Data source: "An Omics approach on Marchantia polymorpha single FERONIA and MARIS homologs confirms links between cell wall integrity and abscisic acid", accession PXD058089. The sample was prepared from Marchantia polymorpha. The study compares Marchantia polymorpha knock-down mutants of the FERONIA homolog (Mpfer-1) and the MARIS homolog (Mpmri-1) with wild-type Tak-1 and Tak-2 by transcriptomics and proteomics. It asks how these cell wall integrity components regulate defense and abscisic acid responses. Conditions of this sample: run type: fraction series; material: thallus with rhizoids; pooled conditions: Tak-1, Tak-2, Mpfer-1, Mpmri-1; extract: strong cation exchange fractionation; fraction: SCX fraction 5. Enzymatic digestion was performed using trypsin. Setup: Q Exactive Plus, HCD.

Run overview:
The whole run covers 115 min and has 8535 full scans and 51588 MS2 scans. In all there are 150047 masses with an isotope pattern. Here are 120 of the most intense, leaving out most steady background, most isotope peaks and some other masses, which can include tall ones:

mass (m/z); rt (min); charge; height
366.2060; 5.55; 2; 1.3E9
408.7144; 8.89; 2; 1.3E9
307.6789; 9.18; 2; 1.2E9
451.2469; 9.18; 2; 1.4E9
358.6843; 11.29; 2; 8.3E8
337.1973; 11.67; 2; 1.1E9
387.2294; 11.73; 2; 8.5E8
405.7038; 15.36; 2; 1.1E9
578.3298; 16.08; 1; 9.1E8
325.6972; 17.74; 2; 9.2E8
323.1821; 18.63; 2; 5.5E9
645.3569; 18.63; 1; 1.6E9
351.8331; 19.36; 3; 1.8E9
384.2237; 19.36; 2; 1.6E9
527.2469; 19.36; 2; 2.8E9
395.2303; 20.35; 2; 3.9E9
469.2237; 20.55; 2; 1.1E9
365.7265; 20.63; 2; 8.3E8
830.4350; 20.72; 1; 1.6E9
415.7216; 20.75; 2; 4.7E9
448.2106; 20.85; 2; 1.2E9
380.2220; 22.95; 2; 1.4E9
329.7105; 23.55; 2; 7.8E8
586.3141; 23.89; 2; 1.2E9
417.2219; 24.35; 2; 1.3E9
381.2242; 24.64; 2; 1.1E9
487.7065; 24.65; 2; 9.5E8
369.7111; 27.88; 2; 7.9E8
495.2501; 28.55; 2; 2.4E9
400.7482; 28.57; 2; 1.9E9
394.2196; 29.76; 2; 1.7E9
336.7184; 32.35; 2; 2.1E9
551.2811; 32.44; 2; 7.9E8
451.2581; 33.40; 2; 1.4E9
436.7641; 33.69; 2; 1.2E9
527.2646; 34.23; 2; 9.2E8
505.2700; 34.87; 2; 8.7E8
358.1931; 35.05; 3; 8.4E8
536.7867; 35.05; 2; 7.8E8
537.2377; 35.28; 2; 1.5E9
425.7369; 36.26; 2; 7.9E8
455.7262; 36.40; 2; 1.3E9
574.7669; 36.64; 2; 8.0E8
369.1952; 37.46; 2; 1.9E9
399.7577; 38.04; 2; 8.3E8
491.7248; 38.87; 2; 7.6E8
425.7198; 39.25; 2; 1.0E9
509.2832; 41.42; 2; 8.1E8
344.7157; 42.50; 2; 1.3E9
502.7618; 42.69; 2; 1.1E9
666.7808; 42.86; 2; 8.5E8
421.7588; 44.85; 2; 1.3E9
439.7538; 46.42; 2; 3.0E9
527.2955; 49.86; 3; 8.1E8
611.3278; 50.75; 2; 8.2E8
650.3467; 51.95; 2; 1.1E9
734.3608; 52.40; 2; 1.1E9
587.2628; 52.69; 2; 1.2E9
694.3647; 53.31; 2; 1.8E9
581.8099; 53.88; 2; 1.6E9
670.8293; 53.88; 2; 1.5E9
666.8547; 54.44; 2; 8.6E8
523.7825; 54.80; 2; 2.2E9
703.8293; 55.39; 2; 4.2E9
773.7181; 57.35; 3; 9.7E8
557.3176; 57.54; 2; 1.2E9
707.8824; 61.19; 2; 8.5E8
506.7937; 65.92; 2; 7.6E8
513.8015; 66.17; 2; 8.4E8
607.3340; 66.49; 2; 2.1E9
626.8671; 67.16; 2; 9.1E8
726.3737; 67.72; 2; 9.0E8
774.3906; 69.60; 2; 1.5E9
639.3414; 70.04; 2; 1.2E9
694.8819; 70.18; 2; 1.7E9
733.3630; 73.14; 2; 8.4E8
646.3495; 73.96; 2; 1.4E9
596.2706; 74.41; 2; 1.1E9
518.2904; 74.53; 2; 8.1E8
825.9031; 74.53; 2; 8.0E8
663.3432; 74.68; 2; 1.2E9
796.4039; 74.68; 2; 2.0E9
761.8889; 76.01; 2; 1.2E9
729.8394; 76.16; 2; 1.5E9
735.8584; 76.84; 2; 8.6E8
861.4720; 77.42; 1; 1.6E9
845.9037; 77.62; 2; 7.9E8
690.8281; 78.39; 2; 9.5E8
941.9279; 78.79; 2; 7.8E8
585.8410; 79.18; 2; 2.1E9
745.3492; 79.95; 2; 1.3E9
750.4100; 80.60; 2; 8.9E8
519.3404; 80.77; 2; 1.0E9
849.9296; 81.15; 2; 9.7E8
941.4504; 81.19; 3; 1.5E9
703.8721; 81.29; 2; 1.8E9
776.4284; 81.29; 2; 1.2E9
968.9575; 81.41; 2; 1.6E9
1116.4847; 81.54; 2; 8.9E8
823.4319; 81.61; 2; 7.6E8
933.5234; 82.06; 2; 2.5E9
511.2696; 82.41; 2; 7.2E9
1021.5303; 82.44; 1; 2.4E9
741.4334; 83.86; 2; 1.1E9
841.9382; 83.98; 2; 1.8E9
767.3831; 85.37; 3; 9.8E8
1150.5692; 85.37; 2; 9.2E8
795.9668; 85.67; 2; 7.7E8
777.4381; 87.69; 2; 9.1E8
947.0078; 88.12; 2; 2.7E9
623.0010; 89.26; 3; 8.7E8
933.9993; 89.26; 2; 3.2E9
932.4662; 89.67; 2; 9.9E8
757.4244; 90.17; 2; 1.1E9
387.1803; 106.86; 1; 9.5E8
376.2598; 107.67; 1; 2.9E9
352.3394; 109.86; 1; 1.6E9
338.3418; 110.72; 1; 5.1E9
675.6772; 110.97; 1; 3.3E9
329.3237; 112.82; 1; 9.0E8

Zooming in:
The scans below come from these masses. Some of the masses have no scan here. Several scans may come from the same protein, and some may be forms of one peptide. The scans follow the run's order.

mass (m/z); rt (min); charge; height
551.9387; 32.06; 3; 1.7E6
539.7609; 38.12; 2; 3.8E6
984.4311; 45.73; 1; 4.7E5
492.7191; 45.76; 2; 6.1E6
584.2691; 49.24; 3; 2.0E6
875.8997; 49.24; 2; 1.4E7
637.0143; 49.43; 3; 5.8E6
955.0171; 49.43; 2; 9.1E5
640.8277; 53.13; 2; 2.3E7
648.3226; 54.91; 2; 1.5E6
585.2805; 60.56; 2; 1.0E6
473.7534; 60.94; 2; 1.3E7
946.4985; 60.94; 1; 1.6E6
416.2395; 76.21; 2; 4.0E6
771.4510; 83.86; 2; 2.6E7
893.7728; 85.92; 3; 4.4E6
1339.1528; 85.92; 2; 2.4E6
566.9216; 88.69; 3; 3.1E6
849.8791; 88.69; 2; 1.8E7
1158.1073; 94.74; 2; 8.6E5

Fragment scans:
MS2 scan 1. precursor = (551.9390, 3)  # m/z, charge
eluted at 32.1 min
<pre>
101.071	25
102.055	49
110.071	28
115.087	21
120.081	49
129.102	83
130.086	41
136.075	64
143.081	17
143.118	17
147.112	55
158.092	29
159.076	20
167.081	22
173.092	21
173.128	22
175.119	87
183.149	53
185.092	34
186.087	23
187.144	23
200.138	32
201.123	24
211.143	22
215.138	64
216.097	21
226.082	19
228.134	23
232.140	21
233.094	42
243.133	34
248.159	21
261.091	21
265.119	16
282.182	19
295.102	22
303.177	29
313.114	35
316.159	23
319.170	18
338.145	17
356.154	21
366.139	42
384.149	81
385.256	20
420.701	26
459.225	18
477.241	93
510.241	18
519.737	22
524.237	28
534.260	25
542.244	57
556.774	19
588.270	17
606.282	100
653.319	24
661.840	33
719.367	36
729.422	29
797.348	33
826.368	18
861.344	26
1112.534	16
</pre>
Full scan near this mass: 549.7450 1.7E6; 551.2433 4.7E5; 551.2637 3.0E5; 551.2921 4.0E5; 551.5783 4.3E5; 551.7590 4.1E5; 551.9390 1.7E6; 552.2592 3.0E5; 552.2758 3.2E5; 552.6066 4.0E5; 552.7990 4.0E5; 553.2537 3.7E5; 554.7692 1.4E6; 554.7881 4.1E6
Annotation: [(147.112, "y1"), (248.159, "y2"), (1112.534, "y11"), (556.774, "y11++"), (661.840, "y13++"), (261.091, "b2"), (129.102, "y1-H2O"), (130.086, "y1-NH3"), (797.348, "b8-NH3"), (102.055, "a1"), (233.094, "a2"), (110.071, "immonium H")]
Call: EMAPIANSNGNVAHTK [90%]

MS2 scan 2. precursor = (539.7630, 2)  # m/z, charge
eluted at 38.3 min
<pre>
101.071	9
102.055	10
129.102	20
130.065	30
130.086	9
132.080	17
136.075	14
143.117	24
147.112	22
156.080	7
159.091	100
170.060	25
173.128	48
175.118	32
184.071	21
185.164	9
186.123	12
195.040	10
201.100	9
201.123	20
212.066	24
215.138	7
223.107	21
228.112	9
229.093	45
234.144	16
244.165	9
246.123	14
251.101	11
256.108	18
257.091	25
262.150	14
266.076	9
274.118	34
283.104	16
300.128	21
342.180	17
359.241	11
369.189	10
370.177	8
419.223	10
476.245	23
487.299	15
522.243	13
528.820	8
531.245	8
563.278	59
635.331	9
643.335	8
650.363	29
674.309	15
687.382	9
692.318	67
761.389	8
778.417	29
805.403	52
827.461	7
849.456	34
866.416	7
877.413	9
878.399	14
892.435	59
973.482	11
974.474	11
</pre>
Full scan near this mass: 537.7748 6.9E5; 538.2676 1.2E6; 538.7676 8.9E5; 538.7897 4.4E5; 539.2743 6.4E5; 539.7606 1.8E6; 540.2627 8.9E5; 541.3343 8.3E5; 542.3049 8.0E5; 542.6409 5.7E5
Annotation: [(147.112, "y1"), (234.144, "y2"), (419.223, "y4"), (476.245, "y5"), (563.278, "y6"), (692.318, "y7"), (805.403, "y8"), (892.435, "y9"), (274.118, "b2"), (129.102, "y1-H2O"), (130.086, "y1-NH3"), (674.309, "y7-H2O"), (256.108, "b2-H2O"), (369.189, "b3-H2O"), (246.123, "a2"), (531.245, "parent-NH3++"), (101.071, "immonium Q"), (102.055, "immonium E"), (159.091, "immonium W")]
Call: WSIESGGQSK [99%]

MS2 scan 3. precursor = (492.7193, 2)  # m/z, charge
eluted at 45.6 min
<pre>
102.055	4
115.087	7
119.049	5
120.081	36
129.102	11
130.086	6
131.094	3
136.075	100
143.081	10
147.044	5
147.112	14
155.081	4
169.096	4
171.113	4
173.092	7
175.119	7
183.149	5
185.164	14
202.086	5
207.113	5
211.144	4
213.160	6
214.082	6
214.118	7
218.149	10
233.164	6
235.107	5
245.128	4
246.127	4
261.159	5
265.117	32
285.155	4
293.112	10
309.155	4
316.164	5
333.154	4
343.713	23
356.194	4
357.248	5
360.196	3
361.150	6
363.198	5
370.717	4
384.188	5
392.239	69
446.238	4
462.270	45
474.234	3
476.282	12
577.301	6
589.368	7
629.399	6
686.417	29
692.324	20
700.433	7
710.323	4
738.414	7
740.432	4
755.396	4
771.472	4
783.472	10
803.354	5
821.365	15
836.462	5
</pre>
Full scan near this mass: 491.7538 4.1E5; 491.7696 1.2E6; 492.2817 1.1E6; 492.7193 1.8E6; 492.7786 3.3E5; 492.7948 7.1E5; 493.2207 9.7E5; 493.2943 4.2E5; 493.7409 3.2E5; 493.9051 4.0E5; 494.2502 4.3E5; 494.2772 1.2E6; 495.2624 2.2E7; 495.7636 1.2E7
Annotation: [(147.112, "y1"), (218.149, "y2"), (462.270, "y4"), (577.301, "y5"), (692.324, "y6"), (821.365, "y7"), (293.112, "b2"), (129.102, "y1-H2O"), (130.086, "y1-NH3"), (803.354, "y7-H2O"), (265.117, "a2"), (245.128, "PF internal"), (316.164, "PFA internal"), (102.055, "immonium E"), (120.081, "immonium F"), (136.075, "immonium Y")]
Call: YEDDPFAK [99%]
Another precursor seems to contribute: AAAAAALAGVAK, 2+, precursor 492.80. Ions: b2 143.081, b3 214.118, b4 285.155, b5 356.194, y7 629.399, y8 700.433, y9 771.472

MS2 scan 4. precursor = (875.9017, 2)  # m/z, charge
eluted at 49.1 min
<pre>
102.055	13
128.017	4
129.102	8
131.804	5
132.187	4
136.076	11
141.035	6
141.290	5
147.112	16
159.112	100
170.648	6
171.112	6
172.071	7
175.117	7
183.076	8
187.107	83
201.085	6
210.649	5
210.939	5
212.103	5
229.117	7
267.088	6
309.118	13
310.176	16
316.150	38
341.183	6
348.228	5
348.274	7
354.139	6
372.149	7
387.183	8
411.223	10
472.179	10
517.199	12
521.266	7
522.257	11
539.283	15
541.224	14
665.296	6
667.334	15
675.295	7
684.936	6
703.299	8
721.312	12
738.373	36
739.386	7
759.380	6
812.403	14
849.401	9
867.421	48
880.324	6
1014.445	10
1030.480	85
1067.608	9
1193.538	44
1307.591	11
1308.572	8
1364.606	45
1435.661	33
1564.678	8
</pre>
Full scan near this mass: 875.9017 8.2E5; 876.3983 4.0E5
Annotation: [(147.112, "y1"), (310.176, "y2"), (411.223, "y3"), (539.283, "y4"), (667.334, "y5"), (738.373, "y6"), (867.421, "y7"), (1030.480, "y8"), (1193.538, "y9"), (1307.591, "y10"), (1364.606, "y11"), (1435.661, "y12"), (1564.678, "y13"), (187.107, "b2"), (316.150, "b3"), (387.183, "b4"), (721.312, "b7"), (129.102, "y1-H2O"), (521.266, "y4-H2O"), (522.257, "y4-NH3"), (849.401, "y7-H2O"), (541.224, "b6-NH3"), (703.299, "b7-H2O"), (159.112, "a2"), (172.071, "GN internal"), (183.076, "EA-H2O internal"), (201.085, "EA internal"), (229.117, "VE internal"), (372.149, "EAGN internal"), (102.055, "immonium E"), (136.076, "immonium Y")]
Call: SVEAGNYYEAQQTYK [99%]

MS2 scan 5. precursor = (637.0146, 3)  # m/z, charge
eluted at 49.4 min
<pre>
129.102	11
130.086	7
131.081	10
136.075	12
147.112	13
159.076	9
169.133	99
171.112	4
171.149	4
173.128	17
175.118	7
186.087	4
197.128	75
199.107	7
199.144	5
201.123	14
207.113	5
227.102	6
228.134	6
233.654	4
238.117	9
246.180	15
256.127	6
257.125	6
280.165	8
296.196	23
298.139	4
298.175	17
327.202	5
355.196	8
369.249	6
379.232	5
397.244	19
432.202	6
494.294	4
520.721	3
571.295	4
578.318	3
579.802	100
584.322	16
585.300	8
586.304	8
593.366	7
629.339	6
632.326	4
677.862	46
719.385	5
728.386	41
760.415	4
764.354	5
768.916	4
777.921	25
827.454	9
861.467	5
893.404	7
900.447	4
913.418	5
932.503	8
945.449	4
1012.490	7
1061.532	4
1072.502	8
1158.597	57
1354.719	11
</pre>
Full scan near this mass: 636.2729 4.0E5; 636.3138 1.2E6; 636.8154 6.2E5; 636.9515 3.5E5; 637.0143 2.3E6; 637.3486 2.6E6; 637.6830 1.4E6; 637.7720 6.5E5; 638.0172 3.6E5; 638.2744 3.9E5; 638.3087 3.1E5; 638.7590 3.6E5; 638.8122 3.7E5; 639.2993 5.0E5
Annotation: [(147.112, "y1"), (246.180, "y2"), (632.326, "y5"), (760.415, "y6"), (861.467, "y7"), (932.503, "y8"), (1158.597, "y10"), (579.802, "y10++"), (629.339, "y11++"), (1354.719, "y12"), (677.862, "y12++"), (728.386, "y13++"), (777.921, "y14++"), (827.454, "y15++"), (584.322, "y16+++"), (159.076, "b2"), (256.127, "b3"), (355.196, "b4"), (129.102, "y1-H2O"), (130.086, "y1-NH3"), (571.295, "y10-NH3++"), (719.385, "y13-H2O++"), (768.916, "y14-H2O++"), (238.117, "b3-H2O"), (131.081, "a2"), (228.134, "a3"), (327.202, "a4"), (169.133, "PV-CO internal"), (171.112, "TP-CO internal"), (171.149, "VV-CO internal"), (173.128, "VT-CO internal"), (197.128, "PV internal"), (199.107, "TP internal"), (199.144, "VV internal"), (201.123, "VT internal"), (227.102, "PE internal"), (280.165, "VTP-H2O internal"), (296.196, "PVV internal"), (298.139, "PEA internal"), (298.175, "VTP internal"), (397.244, "PVVT internal"), (494.294, "PVVTP internal"), (593.366, "PVVTPV internal")]
Call: ASPVVTPVPEATKQEEVK [99%]

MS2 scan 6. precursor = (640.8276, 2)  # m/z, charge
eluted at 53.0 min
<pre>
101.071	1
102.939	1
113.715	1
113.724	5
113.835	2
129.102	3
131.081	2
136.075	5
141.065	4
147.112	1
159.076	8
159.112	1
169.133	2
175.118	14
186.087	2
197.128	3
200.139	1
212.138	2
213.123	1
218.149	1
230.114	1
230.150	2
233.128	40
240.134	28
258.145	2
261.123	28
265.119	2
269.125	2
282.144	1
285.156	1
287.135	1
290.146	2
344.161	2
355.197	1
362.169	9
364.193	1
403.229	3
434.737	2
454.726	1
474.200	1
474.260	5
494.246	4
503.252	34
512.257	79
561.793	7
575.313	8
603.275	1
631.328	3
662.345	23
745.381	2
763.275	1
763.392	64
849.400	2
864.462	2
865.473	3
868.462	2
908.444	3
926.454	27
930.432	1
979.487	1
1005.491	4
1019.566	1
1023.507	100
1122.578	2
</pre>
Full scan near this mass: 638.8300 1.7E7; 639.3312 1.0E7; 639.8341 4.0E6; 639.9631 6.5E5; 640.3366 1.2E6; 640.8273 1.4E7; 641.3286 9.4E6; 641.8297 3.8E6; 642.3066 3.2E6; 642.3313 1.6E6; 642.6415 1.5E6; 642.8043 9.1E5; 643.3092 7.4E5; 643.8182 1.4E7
Annotation: [(175.118, "y1"), (290.146, "y2"), (403.229, "y3"), (474.260, "y4"), (575.313, "y5"), (662.345, "y6"), (763.392, "y7"), (926.454, "y8"), (1023.507, "y9"), (512.257, "y9++"), (1122.578, "y10"), (561.793, "y10++"), (159.076, "b2"), (258.145, "b3"), (355.197, "b4"), (745.381, "y7-H2O"), (908.444, "y8-H2O"), (454.726, "y8-H2O++"), (1005.491, "y9-H2O"), (503.252, "y9-H2O++"), (141.065, "b2-H2O"), (240.134, "b3-H2O"), (131.081, "a2"), (230.150, "a3"), (169.133, "VP-CO internal"), (197.128, "VP internal"), (233.128, "PY-CO internal"), (261.123, "PY internal"), (265.119, "YT internal"), (344.161, "PYT-H2O internal"), (362.169, "PYT internal"), (136.075, "immonium Y")]
Call: ASVPYTSTALDR [99%]

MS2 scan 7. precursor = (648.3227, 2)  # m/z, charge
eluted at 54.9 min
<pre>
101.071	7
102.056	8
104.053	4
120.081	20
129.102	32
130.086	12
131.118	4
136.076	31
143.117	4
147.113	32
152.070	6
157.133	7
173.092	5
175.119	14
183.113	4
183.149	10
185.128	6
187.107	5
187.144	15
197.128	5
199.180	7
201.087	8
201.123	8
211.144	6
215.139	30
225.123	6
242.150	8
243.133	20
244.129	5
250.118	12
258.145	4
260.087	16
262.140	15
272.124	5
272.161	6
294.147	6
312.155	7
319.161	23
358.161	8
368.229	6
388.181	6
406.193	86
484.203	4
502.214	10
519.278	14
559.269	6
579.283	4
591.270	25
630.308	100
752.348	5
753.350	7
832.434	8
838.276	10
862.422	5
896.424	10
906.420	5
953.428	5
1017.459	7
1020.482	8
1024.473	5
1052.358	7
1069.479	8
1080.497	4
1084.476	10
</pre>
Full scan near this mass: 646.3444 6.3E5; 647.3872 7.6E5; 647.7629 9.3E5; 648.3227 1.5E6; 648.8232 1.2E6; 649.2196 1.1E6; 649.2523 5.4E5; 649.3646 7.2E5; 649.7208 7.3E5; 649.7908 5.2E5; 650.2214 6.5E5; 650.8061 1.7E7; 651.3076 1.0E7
Annotation: [(147.113, "y1"), (294.147, "y2"), (579.283, "y5"), (896.424, "y8"), (1024.473, "y9"), (272.161, "b3"), (129.102, "y1-H2O"), (130.086, "y1-NH3"), (101.071, "immonium Q"), (104.053, "immonium M")]
Call: TGIQGM(ox)LGDIM(ox)K [85%]

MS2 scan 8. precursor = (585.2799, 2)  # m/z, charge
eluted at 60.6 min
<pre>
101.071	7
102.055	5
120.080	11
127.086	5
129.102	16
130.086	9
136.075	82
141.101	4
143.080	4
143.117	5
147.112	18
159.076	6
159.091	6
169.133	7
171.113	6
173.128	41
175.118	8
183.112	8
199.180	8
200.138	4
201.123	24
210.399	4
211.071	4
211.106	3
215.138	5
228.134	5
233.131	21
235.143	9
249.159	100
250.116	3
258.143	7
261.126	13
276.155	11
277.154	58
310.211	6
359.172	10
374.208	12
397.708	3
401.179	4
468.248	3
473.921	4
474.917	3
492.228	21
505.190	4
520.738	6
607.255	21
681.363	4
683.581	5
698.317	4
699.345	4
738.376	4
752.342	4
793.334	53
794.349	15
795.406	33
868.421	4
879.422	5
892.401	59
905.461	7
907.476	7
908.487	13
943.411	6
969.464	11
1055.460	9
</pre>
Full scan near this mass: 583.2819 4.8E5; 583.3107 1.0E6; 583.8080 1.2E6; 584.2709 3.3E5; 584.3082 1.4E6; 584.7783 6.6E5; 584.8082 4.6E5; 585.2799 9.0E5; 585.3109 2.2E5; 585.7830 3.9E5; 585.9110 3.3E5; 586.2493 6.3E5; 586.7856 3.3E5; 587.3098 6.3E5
Annotation: [(147.112, "y1"), (276.155, "y2"), (492.228, "y4"), (607.255, "y5"), (793.334, "y6"), (892.401, "y7"), (1055.460, "y8"), (277.154, "b2"), (129.102, "y1-H2O"), (130.086, "y1-NH3"), (258.143, "y2-H2O"), (249.159, "a2"), (401.179, "VWD internal"), (102.055, "immonium E"), (136.075, "immonium Y"), (159.091, "immonium W")]
Call: LYVWDSEEK selected as M+1 [99%]

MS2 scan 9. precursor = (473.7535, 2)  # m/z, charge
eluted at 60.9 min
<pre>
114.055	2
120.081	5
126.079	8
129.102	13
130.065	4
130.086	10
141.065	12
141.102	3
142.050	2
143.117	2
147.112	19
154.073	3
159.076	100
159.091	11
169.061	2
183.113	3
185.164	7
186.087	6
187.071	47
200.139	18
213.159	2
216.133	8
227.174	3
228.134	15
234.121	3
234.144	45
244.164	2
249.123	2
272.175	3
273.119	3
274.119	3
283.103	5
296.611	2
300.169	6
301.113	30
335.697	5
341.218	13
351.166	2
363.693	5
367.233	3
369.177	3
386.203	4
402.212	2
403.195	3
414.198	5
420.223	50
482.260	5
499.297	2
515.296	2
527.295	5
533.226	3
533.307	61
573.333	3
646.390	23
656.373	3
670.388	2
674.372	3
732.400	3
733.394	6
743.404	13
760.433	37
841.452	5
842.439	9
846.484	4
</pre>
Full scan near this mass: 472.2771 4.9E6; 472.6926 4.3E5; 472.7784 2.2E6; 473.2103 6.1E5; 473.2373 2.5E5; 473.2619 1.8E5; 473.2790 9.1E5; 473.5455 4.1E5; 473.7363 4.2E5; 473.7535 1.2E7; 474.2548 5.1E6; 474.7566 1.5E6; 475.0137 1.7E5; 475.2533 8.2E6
Annotation: [(147.112, "y1"), (234.144, "y2"), (420.223, "y3"), (533.307, "y4"), (646.390, "y5"), (760.433, "y6"), (187.071, "b2"), (301.113, "b3"), (414.198, "b4"), (129.102, "y1-H2O"), (130.086, "y1-NH3"), (216.133, "y2-H2O"), (402.212, "y3-H2O"), (403.195, "y3-NH3"), (515.296, "y4-H2O"), (743.404, "y6-NH3"), (169.061, "b2-H2O"), (283.103, "b3-H2O"), (159.076, "a2"), (273.119, "a3"), (386.203, "a4"), (186.087, "AN internal"), (200.139, "NI-CO internal"), (227.174, "IL internal"), (228.134, "NI internal"), (272.175, "LW-CO internal"), (274.119, "WS internal"), (300.169, "LW internal"), (341.218, "NIL internal"), (527.295, "NILW internal"), (159.091, "immonium W")]
Call: DANILWSK [99%]

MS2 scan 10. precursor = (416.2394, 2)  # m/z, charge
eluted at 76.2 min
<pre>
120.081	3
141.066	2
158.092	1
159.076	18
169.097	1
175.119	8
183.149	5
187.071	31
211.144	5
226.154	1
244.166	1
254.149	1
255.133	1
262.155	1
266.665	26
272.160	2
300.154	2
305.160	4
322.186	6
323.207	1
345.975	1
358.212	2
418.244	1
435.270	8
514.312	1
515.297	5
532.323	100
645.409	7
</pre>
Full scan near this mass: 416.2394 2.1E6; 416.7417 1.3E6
Annotation: [(175.119, "y1"), (322.186, "y2"), (435.270, "y3"), (532.323, "y4"), (266.665, "y4++"), (645.409, "y5"), (323.207, "y5++"), (187.071, "b2"), (300.154, "b3"), (158.092, "y1-NH3"), (305.160, "y2-NH3"), (418.244, "y3-NH3"), (514.312, "y4-H2O"), (515.297, "y4-NH3"), (159.076, "a2"), (272.160, "a3"), (183.149, "LP-CO internal"), (211.144, "LP internal"), (358.212, "PLF internal"), (120.081, "immonium F")]
Call: DALPLFR [99%]

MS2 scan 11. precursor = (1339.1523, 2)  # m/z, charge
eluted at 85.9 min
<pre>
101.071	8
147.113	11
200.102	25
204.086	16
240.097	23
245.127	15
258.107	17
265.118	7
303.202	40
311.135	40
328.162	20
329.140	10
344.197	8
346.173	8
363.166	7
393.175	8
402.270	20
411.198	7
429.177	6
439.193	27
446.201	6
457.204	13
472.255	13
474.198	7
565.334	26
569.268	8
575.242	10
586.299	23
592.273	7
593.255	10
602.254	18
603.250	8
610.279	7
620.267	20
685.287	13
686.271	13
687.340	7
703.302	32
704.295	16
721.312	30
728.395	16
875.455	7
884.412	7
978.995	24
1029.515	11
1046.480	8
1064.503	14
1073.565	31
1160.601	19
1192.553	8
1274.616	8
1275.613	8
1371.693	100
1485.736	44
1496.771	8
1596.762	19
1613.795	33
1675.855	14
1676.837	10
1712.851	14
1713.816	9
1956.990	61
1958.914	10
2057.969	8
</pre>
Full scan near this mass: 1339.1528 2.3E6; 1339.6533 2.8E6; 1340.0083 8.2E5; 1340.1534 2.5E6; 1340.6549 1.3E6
Annotation: [(147.113, "y1"), (303.202, "y3"), (402.270, "y4"), (565.334, "y5"), (728.395, "y6"), (1073.565, "y9"), (1160.601, "y10"), (1371.693, "y12"), (1485.736, "y13"), (1613.795, "y14"), (1712.851, "y15"), (1956.990, "y17"), (978.995, "y17++"), (1029.515, "y18++"), (258.107, "b2"), (329.140, "b3"), (457.204, "b4"), (620.267, "b5"), (721.312, "b6"), (1064.503, "b9"), (1192.553, "b10"), (1596.762, "y14-NH3"), (240.097, "b2-H2O"), (311.135, "b3-H2O"), (439.193, "b4-H2O"), (602.254, "b5-H2O"), (703.302, "b6-H2O"), (704.295, "b6-NH3"), (592.273, "a5"), (200.102, "QA internal"), (245.127, "PF internal"), (265.118, "YT internal"), (328.162, "QAQ internal"), (344.197, "PFV internal"), (346.173, "TPF internal"), (363.166, "AQY internal"), (393.175, "QYT internal"), (472.255, "PFVQ internal"), (586.299, "PFVQN internal"), (101.071, "immonium Q")]
Call: EQAQYTPFVQNPNSPTFYYVGVK [99%]

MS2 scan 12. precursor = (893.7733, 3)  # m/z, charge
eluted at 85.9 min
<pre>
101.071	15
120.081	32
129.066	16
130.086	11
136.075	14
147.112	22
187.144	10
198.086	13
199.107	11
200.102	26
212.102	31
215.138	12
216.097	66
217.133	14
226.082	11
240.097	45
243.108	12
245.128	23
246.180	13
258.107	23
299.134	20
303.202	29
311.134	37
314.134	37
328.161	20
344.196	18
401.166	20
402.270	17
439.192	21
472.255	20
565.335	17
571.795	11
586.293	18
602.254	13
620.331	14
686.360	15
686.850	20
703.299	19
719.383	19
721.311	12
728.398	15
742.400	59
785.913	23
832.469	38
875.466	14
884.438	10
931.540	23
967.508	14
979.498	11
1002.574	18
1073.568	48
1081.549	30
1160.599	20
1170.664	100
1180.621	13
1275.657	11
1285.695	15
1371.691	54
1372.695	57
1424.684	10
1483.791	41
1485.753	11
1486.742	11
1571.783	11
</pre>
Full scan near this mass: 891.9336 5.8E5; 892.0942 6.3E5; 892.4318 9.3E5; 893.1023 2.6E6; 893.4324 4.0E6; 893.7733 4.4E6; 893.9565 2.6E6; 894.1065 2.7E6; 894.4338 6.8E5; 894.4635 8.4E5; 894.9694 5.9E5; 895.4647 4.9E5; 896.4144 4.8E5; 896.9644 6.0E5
Annotation: [(147.112, "y1"), (246.180, "y2"), (303.202, "y3"), (402.270, "y4"), (565.335, "y5"), (728.398, "y6"), (875.466, "y7"), (1073.568, "y9"), (1160.599, "y10"), (1371.691, "y12"), (1485.753, "y13"), (258.107, "b2"), (721.311, "b6"), (130.086, "y1-NH3"), (571.795, "y10-H2O++"), (240.097, "b2-H2O"), (311.134, "b3-H2O"), (439.192, "b4-H2O"), (602.254, "b5-H2O"), (703.299, "b6-H2O"), (299.134, "PNS internal"), (328.161, "QAQ internal"), (344.196, "PFV internal"), (472.255, "PFVQ internal"), (101.071, "immonium Q"), (120.081, "immonium F"), (136.075, "immonium Y"), (1372.695, "y12 isotope")]
Call: EQAQYTPFVQNPNSPTFYYVGVK selected as M+2 [95%]

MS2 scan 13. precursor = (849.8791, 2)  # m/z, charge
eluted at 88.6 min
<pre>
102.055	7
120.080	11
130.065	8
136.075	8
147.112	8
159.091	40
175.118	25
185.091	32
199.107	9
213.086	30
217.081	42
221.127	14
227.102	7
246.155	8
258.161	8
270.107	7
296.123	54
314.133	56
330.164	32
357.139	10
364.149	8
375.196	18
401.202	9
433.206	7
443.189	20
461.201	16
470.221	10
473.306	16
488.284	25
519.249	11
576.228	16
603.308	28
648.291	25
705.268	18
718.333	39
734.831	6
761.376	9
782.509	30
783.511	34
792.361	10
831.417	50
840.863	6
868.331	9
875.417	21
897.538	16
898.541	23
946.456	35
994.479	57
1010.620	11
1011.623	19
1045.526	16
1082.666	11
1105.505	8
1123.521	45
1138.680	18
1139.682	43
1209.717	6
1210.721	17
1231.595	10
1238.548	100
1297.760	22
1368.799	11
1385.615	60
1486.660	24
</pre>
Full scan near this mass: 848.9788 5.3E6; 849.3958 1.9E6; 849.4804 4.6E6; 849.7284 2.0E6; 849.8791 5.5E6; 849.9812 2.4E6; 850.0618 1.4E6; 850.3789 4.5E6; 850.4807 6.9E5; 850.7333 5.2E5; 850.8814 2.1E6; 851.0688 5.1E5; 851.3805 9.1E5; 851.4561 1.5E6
Annotation: [(175.118, "y1"), (375.196, "y3"), (488.284, "y4"), (603.308, "y5"), (718.333, "y6"), (831.417, "y7"), (994.479, "y8"), (1123.521, "y9"), (1238.548, "y10"), (1385.615, "y11"), (1486.660, "y12"), (792.361, "y13++"), (213.086, "b2"), (314.133, "b3"), (461.201, "b4"), (576.228, "b5"), (705.268, "b6"), (868.331, "b7"), (1105.505, "y9-H2O"), (734.831, "y12-H2O++"), (296.123, "b3-H2O"), (443.189, "b4-H2O"), (185.091, "a2"), (433.206, "a4"), (840.863, "parent-H2O++"), (199.107, "PT internal"), (364.149, "TFD internal"), (102.055, "immonium E"), (120.080, "immonium F"), (136.075, "immonium Y")]
Call: DPTFDEYLDDIAER [99%]
Another precursor seems to contribute: SEIASAGAIDPLVNVLK, 2+, precursor 848.98. Ions: y1 147.112, b2 217.081, b3 330.164, b4 401.202, y4 473.306, y7 782.509, y8 897.538, y9 1010.620, y11 1138.680, y12 1209.717

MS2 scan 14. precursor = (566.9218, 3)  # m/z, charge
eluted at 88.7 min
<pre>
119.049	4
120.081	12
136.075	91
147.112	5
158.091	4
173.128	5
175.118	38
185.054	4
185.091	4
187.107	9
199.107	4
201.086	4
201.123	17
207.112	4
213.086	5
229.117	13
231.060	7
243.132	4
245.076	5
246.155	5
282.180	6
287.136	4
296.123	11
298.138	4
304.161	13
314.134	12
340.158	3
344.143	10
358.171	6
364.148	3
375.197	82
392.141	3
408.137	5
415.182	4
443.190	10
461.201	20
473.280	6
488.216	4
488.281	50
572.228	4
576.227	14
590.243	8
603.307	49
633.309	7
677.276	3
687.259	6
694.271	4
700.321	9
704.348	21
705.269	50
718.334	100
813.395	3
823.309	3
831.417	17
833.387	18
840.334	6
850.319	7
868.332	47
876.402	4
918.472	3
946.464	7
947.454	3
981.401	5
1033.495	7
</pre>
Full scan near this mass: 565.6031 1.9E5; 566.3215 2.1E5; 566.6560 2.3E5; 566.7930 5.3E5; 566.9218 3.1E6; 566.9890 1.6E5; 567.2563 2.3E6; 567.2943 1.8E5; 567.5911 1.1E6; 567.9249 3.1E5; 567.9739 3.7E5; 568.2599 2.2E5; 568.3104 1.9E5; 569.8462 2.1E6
Same neutral mass as scan 13, in a different charge state and at about the same time. Recurring here: that scan's b6, b7, y1, y3, y4, y5, y6 and y7.
Annotation: [(175.118, "y1"), (304.161, "y2"), (375.197, "y3"), (488.281, "y4"), (603.307, "y5"), (718.334, "y6"), (831.417, "y7"), (213.086, "b2"), (314.134, "b3"), (461.201, "b4"), (576.227, "b5"), (705.269, "b6"), (868.332, "b7"), (158.091, "y1-NH3"), (287.136, "y2-NH3"), (358.171, "y3-NH3"), (700.321, "y6-H2O"), (296.123, "b3-H2O"), (443.190, "b4-H2O"), (687.259, "b6-H2O"), (850.319, "b7-H2O"), (185.091, "a2"), (677.276, "a6"), (840.334, "a7"), (199.107, "PT internal"), (201.086, "AE internal"), (201.123, "LD-CO internal"), (229.117, "LD internal"), (231.060, "DD internal"), (245.076, "DE internal"), (344.143, "LDD internal"), (364.148, "TFD internal"), (392.141, "FDE internal"), (408.137, "DEY internal"), (415.182, "DDIA internal"), (590.243, "PTFDE internal"), (120.081, "immonium F"), (136.075, "immonium Y")]
Call: DPTFDEYLDDIAER [99%]

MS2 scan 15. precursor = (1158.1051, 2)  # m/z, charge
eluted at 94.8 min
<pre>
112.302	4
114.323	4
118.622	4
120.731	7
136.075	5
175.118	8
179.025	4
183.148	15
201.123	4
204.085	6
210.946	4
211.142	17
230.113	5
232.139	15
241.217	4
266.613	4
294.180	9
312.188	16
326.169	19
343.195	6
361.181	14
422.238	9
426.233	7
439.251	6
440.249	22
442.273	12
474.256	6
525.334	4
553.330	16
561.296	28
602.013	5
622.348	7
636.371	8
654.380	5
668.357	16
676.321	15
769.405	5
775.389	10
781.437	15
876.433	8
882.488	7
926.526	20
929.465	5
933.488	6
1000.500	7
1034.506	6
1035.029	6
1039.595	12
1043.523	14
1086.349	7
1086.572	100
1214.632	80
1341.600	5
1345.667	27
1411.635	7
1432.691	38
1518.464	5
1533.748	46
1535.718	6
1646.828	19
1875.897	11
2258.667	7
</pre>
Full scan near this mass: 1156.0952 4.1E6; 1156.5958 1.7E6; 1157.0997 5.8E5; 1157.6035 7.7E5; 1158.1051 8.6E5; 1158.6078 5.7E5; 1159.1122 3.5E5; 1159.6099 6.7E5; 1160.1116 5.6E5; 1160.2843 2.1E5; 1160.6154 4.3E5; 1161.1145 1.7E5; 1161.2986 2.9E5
Annotation: [(175.118, "y1"), (232.139, "y2"), (361.181, "y3"), (561.296, "y5"), (676.321, "y6"), (775.389, "y7"), (876.433, "y8"), (1086.572, "y10"), (1214.632, "y12"), (1345.667, "y13"), (1432.691, "y14"), (1533.748, "y15"), (1646.828, "y16"), (326.169, "b3"), (439.251, "b4"), (668.357, "b6"), (781.437, "b7"), (882.488, "b8"), (929.465, "y18-H2O++"), (1035.029, "y20-NH3++"), (201.123, "a2"), (183.148, "IP-CO internal"), (211.142, "IP internal"), (230.113, "TQ internal"), (294.180, "PIT-H2O internal"), (312.188, "PIT internal"), (343.195, "ITQ internal"), (440.249, "PITQ internal"), (553.330, "PITQL internal"), (654.380, "PITQLT internal")]
Call: DIPITQLTSMGAPLTVDSIEGR selected as M+1 [99%]

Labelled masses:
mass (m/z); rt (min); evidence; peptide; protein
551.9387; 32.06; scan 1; EMAPIANSNGNVAHTK; Proton pump-interactor 1 (A0A176WN40)
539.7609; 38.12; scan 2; WSIESGGQSK; Golgi to ER traffic protein 4 homolog (A0A176VII4)
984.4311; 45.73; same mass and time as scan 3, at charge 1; YEDDPFAK; Peptidase A1 domain-containing protein (A0A176WNB7)
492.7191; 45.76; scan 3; YEDDPFAK; Peptidase A1 domain-containing protein (A0A176WNB7)
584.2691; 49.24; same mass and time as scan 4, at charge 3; SVEAGNYYEAQQTYK; Golgi to ER traffic protein 4 homolog (A0A176VII4)
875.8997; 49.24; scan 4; SVEAGNYYEAQQTYK; Golgi to ER traffic protein 4 homolog (A0A176VII4)
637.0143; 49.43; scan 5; ASPVVTPVPEATKQEEVK; Proton pump-interactor 1 (A0A176WN40)
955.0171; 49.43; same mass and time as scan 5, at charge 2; ASPVVTPVPEATKQEEVK; Proton pump-interactor 1 (A0A176WN40)
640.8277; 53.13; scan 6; ASVPYTSTALDR; Golgi to ER traffic protein 4 homolog (A0A176VII4)
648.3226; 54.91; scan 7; TGIQGM(ox)LGDIM(ox)K; Golgi to ER traffic protein 4 homolog (A0A176VII4)
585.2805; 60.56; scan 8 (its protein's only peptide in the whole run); LYVWDSEEK selected as M+1; Uncharacterized protein (A0A176VH37) (rests on one peptide)
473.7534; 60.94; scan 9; DANILWSK; Golgi to ER traffic protein 4 homolog (A0A176VII4)
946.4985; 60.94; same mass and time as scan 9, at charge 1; DANILWSK; Golgi to ER traffic protein 4 homolog (A0A176VII4)
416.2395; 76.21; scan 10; DALPLFR; Golgi to ER traffic protein 4 homolog (A0A176VII4)
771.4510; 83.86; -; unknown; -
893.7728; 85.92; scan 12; EQAQYTPFVQNPNSPTFYYVGVK selected as M+2; Peptidase A1 domain-containing protein (A0A176WNB7)
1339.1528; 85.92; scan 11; EQAQYTPFVQNPNSPTFYYVGVK; Peptidase A1 domain-containing protein (A0A176WNB7)
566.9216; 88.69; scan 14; DPTFDEYLDDIAER; Golgi to ER traffic protein 4 homolog (A0A176VII4)
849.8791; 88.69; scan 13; DPTFDEYLDDIAER; Golgi to ER traffic protein 4 homolog (A0A176VII4)
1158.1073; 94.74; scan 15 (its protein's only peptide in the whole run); DIPITQLTSMGAPLTVDSIEGR selected as M+1; Uncharacterized protein (A0A176VH37) (rests on one peptide)

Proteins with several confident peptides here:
- Scans 1 and 5: 2 peptides of Proton pump-interactor 1 (AXG93_4280s1100, A0A176WN40). These scans cover residues 541-574 of its 742 residues.
- Scans 2, 4, 6, 7, 9, 10, 13 and 14: 7 peptides of Golgi to ER traffic protein 4 homolog (AXG93_154s1640, A0A176VII4). These scans cover residues 18-32, 81-92, 141-150, 223-230, 258-264, 277-290 and 298-309 of its 322 residues.
- Scans 3, 11 and 12: 2 peptides of Peptidase A1 domain-containing protein (AXG93_4280s1230, A0A176WNB7). These scans cover residues 399-421 and 496-503 of its 575 residues.
- Scans 8 and 15: 2 peptides of Uncharacterized protein (AXG93_1130s1400, A0A176VH37). These scans cover residues 92-100 and 641-662 of its 1019 residues.